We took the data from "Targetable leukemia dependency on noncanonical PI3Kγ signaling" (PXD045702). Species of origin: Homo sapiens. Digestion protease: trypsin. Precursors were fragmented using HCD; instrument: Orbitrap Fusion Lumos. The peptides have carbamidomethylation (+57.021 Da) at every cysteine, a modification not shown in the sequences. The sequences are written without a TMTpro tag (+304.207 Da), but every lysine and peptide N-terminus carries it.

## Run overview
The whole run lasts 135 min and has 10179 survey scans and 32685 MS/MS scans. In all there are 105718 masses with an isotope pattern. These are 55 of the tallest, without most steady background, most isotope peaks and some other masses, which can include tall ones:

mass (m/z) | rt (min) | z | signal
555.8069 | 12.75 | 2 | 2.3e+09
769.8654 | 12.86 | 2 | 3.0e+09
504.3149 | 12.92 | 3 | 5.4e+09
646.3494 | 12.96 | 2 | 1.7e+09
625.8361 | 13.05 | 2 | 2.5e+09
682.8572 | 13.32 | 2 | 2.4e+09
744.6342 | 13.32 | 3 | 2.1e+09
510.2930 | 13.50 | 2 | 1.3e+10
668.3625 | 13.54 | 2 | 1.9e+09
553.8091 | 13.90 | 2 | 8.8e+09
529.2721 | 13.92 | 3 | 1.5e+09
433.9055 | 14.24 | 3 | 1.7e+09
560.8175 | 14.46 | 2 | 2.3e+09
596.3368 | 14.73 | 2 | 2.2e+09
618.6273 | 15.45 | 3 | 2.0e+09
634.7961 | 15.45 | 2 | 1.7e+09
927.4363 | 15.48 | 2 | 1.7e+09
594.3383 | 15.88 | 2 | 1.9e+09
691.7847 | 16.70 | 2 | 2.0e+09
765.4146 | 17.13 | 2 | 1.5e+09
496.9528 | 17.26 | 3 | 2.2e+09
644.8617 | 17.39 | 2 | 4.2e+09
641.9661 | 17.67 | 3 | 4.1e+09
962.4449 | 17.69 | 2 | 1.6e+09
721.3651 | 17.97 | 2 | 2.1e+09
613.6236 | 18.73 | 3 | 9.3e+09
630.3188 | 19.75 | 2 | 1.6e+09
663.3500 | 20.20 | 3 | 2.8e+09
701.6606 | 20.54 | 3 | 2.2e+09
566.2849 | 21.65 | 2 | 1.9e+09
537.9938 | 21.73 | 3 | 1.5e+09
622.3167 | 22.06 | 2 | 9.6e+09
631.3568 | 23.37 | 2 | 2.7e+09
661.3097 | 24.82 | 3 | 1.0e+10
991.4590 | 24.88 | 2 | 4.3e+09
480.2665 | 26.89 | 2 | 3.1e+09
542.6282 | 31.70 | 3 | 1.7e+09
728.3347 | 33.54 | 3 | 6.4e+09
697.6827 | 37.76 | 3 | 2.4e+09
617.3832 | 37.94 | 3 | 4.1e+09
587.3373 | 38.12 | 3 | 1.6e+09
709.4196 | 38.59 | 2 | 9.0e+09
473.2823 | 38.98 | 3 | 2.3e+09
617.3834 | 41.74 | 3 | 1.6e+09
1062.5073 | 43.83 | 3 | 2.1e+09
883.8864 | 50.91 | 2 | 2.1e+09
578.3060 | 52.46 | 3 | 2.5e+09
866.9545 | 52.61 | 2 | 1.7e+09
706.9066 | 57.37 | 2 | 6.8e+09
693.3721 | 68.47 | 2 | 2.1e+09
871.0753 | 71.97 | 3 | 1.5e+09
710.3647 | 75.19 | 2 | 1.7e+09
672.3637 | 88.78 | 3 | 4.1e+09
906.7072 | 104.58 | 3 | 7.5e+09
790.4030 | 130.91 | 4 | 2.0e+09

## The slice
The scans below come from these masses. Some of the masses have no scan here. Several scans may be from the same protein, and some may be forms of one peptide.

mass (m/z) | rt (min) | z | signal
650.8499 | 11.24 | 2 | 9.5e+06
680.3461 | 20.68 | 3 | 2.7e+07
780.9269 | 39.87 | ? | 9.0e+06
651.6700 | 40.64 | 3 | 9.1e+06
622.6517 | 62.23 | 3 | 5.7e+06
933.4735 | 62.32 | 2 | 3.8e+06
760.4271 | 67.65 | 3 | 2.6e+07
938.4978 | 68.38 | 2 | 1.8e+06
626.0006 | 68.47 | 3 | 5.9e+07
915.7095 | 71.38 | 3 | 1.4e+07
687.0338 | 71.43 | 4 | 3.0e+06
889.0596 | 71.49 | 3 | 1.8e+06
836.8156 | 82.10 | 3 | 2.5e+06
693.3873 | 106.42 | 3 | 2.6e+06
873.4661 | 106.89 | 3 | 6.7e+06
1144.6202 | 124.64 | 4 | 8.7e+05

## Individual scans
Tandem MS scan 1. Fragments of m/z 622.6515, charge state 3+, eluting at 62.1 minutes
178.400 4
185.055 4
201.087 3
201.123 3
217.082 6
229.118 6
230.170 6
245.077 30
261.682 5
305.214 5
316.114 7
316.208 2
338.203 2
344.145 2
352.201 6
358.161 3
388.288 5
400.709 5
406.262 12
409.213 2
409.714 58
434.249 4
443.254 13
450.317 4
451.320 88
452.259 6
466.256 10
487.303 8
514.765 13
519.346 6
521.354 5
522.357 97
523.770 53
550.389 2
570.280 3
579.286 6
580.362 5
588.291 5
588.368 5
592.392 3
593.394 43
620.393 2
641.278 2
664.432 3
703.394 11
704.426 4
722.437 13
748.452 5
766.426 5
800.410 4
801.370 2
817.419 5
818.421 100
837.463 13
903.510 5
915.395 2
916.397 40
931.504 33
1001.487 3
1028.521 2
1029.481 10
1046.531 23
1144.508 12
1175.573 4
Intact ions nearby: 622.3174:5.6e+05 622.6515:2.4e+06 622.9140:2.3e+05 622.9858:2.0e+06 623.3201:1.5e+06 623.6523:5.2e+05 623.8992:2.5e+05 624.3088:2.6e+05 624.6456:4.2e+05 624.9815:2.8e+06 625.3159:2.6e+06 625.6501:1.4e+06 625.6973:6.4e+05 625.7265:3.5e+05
Interpreted peaks: 451.320 y1 +K, 522.357 y2 +A, 261.682 y2^2, 593.394 y3 +A, 722.437 y4 +E, 837.463 y5 +D, 406.262 b1 +T, 519.346 b2 +L, 801.370 b4 +S[+79.9663]D, 916.397 b5 +D, 1029.481 b6 +L, 1144.508 b7 +D, 704.426 y4-18, 588.368 b3-98, 703.394 b4-98, 818.421 b5-98, 931.504 b6-98, 1046.531 b7-98, 1175.573 b8-98, 1001.487 a6, 201.087 internal EA, 201.123 internal DL-28, 217.082 internal DE-28, 229.118 internal DL, 245.077 internal DE, 316.114 internal DEA, 344.145 internal DDL, 358.161 internal LDE, 305.214 tag ion
Peptide call: TLS[+79.9663]DDLDEAAK (prob. 0.99)

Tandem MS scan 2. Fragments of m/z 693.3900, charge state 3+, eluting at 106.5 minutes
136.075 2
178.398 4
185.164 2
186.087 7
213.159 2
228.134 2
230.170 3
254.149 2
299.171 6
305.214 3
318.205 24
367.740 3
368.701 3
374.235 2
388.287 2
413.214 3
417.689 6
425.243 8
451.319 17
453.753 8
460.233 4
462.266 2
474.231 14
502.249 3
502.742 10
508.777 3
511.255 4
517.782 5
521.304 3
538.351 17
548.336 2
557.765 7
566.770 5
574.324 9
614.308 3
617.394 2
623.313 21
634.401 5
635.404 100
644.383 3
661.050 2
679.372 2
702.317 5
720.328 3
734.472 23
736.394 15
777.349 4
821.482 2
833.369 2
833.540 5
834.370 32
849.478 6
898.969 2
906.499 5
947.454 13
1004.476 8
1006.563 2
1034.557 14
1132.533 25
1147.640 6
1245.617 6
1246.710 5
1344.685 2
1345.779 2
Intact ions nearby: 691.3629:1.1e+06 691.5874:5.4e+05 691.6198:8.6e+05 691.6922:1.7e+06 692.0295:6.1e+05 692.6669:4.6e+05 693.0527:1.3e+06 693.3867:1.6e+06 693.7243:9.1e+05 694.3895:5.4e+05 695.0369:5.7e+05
Interpreted peaks: 451.319 y1 +K, 538.351 y2 +S, 635.404 y3 +P, 318.205 y3^2, 734.472 y4 +V, 367.740 y4^2, 833.540 y5 +V, 720.328 b3 +S[+79.9663]FT, 777.349 b4 +G, 834.370 b5 +G, 947.454 b6 +L, 1004.476 b7 +G, 1132.533 b8 +Q, 1245.617 b9 +L, 1344.685 b10 +V, 617.394 y3-18, 521.304 b2-98, 702.317 b3-18, 679.372 b4-98, 736.394 b5-98, 849.478 b6-98, 906.499 b7-98, 1034.557 b8-98, 1147.640 b9-98, 1246.710 b10-98, 1345.779 b11-98, 185.164 internal LV-28, 186.087 internal GQ, 213.159 internal LV, 228.134 internal GGL, 299.171 internal LGQ, 305.214 tag ion
Peptide call: S[+79.9663]FTGGLGQLVVPSK (prob. 0.99)

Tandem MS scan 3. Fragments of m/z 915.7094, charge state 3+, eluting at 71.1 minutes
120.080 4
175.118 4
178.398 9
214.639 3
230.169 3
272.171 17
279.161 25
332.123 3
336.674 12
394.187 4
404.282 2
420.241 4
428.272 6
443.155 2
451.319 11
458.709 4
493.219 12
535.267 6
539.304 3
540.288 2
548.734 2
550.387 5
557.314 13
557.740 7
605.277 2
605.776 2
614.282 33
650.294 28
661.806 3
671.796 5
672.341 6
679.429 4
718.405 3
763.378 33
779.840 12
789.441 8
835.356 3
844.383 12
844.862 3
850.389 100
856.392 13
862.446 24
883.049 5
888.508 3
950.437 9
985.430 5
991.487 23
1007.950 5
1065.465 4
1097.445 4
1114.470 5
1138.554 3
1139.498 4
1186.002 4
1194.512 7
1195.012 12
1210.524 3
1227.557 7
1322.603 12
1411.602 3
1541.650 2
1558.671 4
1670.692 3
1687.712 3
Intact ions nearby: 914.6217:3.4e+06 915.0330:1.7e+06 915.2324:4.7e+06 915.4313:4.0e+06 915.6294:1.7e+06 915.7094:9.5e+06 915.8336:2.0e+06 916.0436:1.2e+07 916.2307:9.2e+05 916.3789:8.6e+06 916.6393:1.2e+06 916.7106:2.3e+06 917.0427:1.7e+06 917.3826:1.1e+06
Interpreted peaks: 175.118 y1 +R, 272.171 y2 +P, 428.272 y3 +R, 214.639 y3^2, 557.314 y4 +E, 279.161 y4^2, 672.341 y5 +D, 336.674 y5^2, 394.187 y6^2 +D, 458.709 y7^2 +E, 420.241 b1 +D, 535.267 b2 +D, 650.294 b3 +D, 763.378 b4 +L, 862.446 b5 +V, 991.487 b6 +E, 1138.554 b7 +F, 539.304 y4-18, 540.288 y4-17, 985.430 y8-98, 493.219 y8-98^2, 1114.470 y9-98, 557.740 y9-98^2, 1227.557 y10-98, 614.282 y10-98^2, 671.796 y11-98^2, 1322.603 b9-98, 883.049 p-98^3, 120.080 imm. F
Peptide call: DDDLVEFS[+79.9663]DLES[+79.9663]EDDERPR (prob. 0.99)

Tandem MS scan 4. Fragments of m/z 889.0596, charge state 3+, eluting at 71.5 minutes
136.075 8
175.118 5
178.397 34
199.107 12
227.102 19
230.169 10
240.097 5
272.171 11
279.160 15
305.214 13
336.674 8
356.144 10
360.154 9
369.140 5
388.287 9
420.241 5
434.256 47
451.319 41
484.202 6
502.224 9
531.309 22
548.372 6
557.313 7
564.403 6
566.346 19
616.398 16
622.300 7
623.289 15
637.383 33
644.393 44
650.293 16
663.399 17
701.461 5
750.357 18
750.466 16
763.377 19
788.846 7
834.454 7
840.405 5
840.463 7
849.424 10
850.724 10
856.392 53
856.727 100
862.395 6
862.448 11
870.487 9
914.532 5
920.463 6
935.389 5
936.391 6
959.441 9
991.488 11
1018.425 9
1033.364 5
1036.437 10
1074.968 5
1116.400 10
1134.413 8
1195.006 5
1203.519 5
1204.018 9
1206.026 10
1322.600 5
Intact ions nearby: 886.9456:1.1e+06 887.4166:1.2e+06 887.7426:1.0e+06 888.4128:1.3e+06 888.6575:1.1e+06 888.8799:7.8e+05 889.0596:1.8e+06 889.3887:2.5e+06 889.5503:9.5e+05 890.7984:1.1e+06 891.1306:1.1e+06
Against scan 3, this peptide measures about 79.95 Da lighter. Recurring here: scan 3's b4, b5, b6, y1, y2, y4, y4^2 and y5^2.
Interpreted peaks: 175.118 y1 +R, 272.171 y2 +P, 557.313 y4 +ER, 279.160 y4^2, 336.674 y5^2 +D, 502.224 y8^2 +SED, 623.289 y10^2 +LE, 420.241 b1 +D, 650.293 b3 +DD, 763.377 b4 +L, 862.448 b5 +V, 991.488 b6 +E, 788.846 y13-98^2, 959.441 y16-98^2, 1322.600 b9-98, 622.300 a3, 834.454 a5, 856.392 p-98^3, 305.214 tag ion, 856.727 p-98^3 iso1
Peptide call: DDDLVEFS[+79.9663]DLESEDDERPR (prob. 0.90)

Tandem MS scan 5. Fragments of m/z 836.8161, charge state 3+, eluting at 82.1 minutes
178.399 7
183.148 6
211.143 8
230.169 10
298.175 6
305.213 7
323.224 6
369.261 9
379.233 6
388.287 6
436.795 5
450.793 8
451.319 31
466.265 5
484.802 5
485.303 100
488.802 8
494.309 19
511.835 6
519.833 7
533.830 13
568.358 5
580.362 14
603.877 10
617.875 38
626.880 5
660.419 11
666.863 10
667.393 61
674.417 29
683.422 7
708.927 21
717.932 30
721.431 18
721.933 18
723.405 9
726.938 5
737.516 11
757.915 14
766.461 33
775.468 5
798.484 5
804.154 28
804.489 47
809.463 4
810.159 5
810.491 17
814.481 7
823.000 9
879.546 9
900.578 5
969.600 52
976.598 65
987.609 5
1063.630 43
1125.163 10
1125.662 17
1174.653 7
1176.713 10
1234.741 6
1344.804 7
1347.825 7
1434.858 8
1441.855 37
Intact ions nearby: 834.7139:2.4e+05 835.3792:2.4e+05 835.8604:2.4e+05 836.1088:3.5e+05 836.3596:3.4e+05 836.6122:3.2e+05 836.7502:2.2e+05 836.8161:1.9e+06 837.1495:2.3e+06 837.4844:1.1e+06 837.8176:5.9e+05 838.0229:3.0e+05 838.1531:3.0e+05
Interpreted peaks: none
Peptide call: no confident match

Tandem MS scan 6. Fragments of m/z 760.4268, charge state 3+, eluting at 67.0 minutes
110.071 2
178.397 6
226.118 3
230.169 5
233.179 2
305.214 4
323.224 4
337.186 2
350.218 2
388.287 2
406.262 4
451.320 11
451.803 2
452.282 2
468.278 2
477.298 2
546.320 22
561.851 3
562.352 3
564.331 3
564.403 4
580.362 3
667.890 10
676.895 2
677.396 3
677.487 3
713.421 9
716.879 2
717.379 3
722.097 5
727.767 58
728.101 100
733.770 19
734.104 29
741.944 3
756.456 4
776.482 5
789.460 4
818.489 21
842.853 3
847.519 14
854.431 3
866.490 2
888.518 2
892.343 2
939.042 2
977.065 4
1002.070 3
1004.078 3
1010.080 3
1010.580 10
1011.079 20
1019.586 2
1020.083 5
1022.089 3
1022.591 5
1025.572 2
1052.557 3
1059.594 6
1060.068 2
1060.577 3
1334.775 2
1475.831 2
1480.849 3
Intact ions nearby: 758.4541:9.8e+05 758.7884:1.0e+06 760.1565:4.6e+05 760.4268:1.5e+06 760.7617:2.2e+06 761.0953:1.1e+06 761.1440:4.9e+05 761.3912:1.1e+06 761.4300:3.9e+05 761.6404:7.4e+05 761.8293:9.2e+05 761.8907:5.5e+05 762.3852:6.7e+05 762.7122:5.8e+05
Interpreted peaks: 451.320 y1 +K, 580.362 y2 +E, 776.482 y4 +PV, 847.519 y5 +A, 1059.594 y7 +PD, 713.421 y10^2 +PLR, 818.489 y12^2 +PL, 406.262 b1 +T, 477.298 b2 +A, 854.431 b5 +S[+79.9663]PL, 716.879 b10^2, 562.352 y2-18, 888.518 y14-98^2, 546.320 b3-98, 756.456 b5-98, 561.851 b8-98^2, 1334.775 b10-98, 667.890 b10-98^2, 727.767 p-98^3, 305.214 tag ion, 717.379 b10^2 iso1, 728.101 p-98^3 iso1
Peptide call: TAS[+79.9663]PLPLRPDAPVEK (prob. 0.99)

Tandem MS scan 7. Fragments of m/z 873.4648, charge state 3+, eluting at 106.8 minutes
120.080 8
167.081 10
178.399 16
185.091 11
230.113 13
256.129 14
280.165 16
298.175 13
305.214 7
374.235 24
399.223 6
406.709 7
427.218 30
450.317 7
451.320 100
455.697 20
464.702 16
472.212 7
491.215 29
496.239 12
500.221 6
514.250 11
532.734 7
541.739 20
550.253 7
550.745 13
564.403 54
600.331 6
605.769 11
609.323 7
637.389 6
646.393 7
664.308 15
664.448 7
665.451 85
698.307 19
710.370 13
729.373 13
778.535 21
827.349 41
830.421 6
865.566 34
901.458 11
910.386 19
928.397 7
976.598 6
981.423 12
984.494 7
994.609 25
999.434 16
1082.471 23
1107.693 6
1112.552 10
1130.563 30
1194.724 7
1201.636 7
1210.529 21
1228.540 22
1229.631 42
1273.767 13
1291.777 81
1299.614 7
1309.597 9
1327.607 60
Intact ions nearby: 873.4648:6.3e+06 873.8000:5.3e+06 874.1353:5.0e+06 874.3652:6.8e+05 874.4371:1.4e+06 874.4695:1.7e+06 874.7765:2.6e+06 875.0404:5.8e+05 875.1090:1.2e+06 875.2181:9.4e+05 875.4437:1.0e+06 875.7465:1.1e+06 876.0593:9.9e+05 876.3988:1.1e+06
Interpreted peaks: 451.320 y1 +K, 564.403 y2 +L, 665.451 y3 +T, 778.535 y4 +L, 865.566 y5 +S, 994.609 y6 +E, 1107.693 y7 +L, 1194.724 y8 +S, 1291.777 y9 +P, 646.393 y9^2, 472.212 b1 +S[+79.9663], 698.307 b3 +PE, 827.349 b4 +E, 928.397 b5 +T, 999.434 b6 +A, 1228.540 b8 +TQ, 1327.607 b9 +V, 976.598 y6-18, 1273.767 y9-18, 637.389 y9-18^2, 600.331 b3-98, 729.373 b4-98, 830.421 b5-98, 910.386 b5-18, 901.458 b6-98, 981.423 b6-18, 1082.471 b7-18, 1130.563 b8-98, 1210.529 b8-18, 1229.631 b9-98, 1309.597 b9-18, 1299.614 a9, 167.081 internal PS-18, 185.091 internal PS, 230.113 internal TQ, 280.165 internal PSL-18, 298.175 internal PSL, 427.218 internal PSLE, 514.250 internal PSLES, 305.214 tag ion
Peptide call: S[+79.9663]PEETATQVPSLESLTLK (prob. 0.99)

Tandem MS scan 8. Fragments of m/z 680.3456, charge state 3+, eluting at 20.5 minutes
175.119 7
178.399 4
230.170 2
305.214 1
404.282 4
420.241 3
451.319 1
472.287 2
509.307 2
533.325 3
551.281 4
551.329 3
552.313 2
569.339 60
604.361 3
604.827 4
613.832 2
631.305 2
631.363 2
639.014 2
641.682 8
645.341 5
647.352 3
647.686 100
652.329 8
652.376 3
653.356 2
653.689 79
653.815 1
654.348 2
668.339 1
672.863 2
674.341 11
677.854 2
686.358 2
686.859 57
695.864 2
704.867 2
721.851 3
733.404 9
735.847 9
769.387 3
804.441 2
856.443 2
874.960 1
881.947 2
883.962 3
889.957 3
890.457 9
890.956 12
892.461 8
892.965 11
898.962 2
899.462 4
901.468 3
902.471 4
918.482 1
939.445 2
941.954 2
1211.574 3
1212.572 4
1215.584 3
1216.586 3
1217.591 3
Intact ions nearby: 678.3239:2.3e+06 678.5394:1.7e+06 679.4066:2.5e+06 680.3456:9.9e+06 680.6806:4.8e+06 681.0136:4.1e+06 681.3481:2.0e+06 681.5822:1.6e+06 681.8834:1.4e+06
Interpreted peaks: 175.119 y1 +R, 472.287 y4 +PLS, 569.339 y5 +P, 653.815 y13^2, 404.282 b1 +V, 533.325 b2 +E, 604.361 b3 +A, 733.404 b4 +E, 804.441 b5 +A, 918.482 b7 +GG, 645.341 b11^2, 735.847 b12^2 +T[+79.9663], 551.329 y5-18, 552.313 y5-17, 652.376 y6-98, 604.827 y13-98^2, 704.867 y15-98^2, 769.387 y16-98^2, 686.859 b12-98^2, 883.962 b16-98^2, 647.686 p-98^3, 674.341 p-18^3, 305.214 tag ion
Peptide call: VEAEAGGSGART[+79.9663]PPLSR (prob. 0.98)

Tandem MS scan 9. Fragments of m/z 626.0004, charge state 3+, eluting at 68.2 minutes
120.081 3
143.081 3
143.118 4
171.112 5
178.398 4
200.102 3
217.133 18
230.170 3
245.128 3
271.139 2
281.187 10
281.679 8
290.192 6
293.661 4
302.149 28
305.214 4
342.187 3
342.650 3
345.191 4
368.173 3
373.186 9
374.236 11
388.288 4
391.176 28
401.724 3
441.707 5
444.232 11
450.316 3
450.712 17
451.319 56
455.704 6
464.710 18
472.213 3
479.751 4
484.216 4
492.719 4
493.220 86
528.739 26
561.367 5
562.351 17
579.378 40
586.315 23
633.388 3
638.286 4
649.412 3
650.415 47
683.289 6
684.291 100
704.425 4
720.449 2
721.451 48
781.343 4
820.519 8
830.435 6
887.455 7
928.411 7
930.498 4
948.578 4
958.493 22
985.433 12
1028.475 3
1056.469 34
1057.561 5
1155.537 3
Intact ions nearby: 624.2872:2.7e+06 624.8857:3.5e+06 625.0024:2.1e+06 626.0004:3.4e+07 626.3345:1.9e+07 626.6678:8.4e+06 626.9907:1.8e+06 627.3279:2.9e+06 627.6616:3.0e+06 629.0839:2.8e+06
Interpreted peaks: 451.319 y1 +K, 579.378 y2 +Q, 290.192 y2^2, 650.415 y3 +A, 721.451 y4 +A, 820.519 y5 +V, 948.578 y7 +GA, 472.213 b1 +S[+79.9663], 684.291 b3 +PD, 781.343 b4 +P, 928.411 b5 +F, 985.433 b6 +G, 1056.469 b7 +A, 1155.537 b8 +V, 561.367 y2-18, 562.351 y2-17, 281.679 y2-17^2, 633.388 y3-17, 704.425 y4-17, 586.315 b3-98, 830.435 b5-98, 887.455 b6-98, 958.493 b7-98, 1057.561 b8-98, 1028.475 a7, 143.081 internal AA, 143.118 internal AV-28, 171.112 internal AV, 200.102 internal AQ, 217.133 internal PF-28, 245.128 internal PF, 271.139 internal AAQ, 302.149 internal PFG, 373.186 internal PFGA, 120.081 imm. F, 305.214 tag ion
Peptide call: S[+79.9663]PDPFGAVAAQK (prob. 0.99)

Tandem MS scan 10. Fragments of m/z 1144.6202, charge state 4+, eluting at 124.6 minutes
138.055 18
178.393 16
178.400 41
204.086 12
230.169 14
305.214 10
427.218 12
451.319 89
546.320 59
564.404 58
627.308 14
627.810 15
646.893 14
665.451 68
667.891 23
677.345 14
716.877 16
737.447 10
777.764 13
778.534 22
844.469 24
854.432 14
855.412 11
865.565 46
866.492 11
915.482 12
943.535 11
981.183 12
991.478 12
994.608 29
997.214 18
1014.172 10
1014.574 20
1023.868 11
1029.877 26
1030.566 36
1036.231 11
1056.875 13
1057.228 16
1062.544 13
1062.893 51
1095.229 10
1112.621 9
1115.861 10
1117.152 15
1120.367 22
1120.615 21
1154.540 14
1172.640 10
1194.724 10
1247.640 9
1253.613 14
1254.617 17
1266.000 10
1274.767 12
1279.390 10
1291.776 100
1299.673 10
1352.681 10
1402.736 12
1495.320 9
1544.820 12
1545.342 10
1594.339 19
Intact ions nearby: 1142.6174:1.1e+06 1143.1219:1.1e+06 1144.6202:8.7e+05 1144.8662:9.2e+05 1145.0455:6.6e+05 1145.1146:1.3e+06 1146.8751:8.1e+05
Interpreted peaks: 451.319 y1 +K, 564.404 y2 +L, 665.451 y3 +T, 778.534 y4 +L, 865.565 y5 +S, 994.608 y6 +E, 1194.724 y8 +SL, 1291.776 y9 +P, 854.432 b5, 716.877 b10^2, 1095.229 b24^3, 546.320 b3-98, 667.891 b10-98^2, 427.218 internal PSLE, 305.214 tag ion
Peptide call: TAS[+79.9663]PLPLRPDAPVEKS[+79.9663]PEETATQVPSLESLTLK isolated at M+1 (prob. 0.45) / TAS[+79.9663]PLPLRPDAPVEKSPEETAT[+79.9663]QVPSLESLTLK isolated at M+1 (prob. 0.35)
Too few site-determining ions to place the modification firmly.

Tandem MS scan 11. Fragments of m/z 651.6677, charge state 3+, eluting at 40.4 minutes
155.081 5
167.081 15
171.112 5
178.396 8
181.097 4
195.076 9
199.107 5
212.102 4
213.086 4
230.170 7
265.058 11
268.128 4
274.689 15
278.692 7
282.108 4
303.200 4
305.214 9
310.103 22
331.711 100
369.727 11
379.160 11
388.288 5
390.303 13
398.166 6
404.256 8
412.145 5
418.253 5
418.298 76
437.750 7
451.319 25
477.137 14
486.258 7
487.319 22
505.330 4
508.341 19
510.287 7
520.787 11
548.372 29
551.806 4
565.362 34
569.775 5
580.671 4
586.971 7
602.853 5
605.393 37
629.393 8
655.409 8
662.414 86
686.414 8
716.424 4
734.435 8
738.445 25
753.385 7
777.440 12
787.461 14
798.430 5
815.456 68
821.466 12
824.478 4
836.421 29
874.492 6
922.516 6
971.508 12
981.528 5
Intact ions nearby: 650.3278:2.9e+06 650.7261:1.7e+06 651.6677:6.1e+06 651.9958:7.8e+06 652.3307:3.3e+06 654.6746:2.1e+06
Interpreted peaks: 451.319 y1 +K, 508.341 y2 +G, 565.362 y3 +G, 662.414 y4 +P, 331.711 y4^2, 777.440 y5 +D, 874.492 y6 +P, 437.750 y6^2, 569.775 y8^2 +PS[+79.9663], 418.298 b1 +L, 629.393 b3 +PN, 686.414 b4 +G, 815.456 b5 +E, 520.787 y8-98^2, 798.430 b5-17, 981.528 b7-98, 390.303 a1, 787.461 a5, 155.081 internal PG, 212.102 internal PN, 213.086 internal PD, 265.058 internal PS[+79.9663], 398.166 internal PNGE, 477.137 internal PS[+79.9663]PD, 305.214 tag ion
Peptide call: LPNGEPS[+79.9663]PDPGGK (prob. 0.90)

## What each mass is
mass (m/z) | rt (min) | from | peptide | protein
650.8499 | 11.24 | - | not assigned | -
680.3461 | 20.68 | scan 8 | VEAEAGGSGART[+79.9663]PPLSR | TSC22D4
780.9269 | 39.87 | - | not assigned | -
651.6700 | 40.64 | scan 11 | LPNGEPS[+79.9663]PDPGGK | TSC22D4
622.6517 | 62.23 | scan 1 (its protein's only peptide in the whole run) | TLS[+79.9663]DDLDEAAK | NAT10 (rests on one peptide)
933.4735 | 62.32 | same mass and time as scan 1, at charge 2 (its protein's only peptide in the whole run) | TLS[+79.9663]DDLDEAAK | NAT10 (rests on one peptide)
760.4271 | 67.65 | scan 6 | TAS[+79.9663]PLPLRPDAPVEK | CHD8
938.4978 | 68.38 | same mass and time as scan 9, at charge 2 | S[+79.9663]PDPFGAVAAQK | TSC22D4
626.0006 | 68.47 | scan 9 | S[+79.9663]PDPFGAVAAQK | TSC22D4
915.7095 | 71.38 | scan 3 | DDDLVEFS[+79.9663]DLES[+79.9663]EDDERPR | CHD8
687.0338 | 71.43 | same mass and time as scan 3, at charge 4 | DDDLVEFS[+79.9663]DLES[+79.9663]EDDERPR | CHD8
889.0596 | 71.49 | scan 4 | DDDLVEFS[+79.9663]DLESEDDERPR | CHD8
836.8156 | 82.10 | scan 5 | not assigned | -
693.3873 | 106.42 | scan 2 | S[+79.9663]FTGGLGQLVVPSK | TSC22D4
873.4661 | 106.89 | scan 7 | S[+79.9663]PEETATQVPSLESLTLK | CHD8
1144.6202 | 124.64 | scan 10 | TAS[+79.9663]PLPLRPDAPVEKS[+79.9663]PEETATQVPSLESLTLK isolated at M+1 (only a guess) | CHD8, if the peptide is right

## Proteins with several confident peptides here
- Scans 2, 8, 9 and 11: 4 peptides of TSC22 domain family protein 4 (TSC22D4, Q9Y3Q8). These scans cover residues 43-55, 165-178, 218-234 and 279-290 of its 395 residues.
- Scans 3, 4, 6 and 7: 3 peptides of Chromodomain-helicase-DNA-binding protein 8 (CHD8, Q9HCK8). These scans cover residues 1413-1431 and 1993-2025 of its 2581 residues. Scan 10 may belong here too.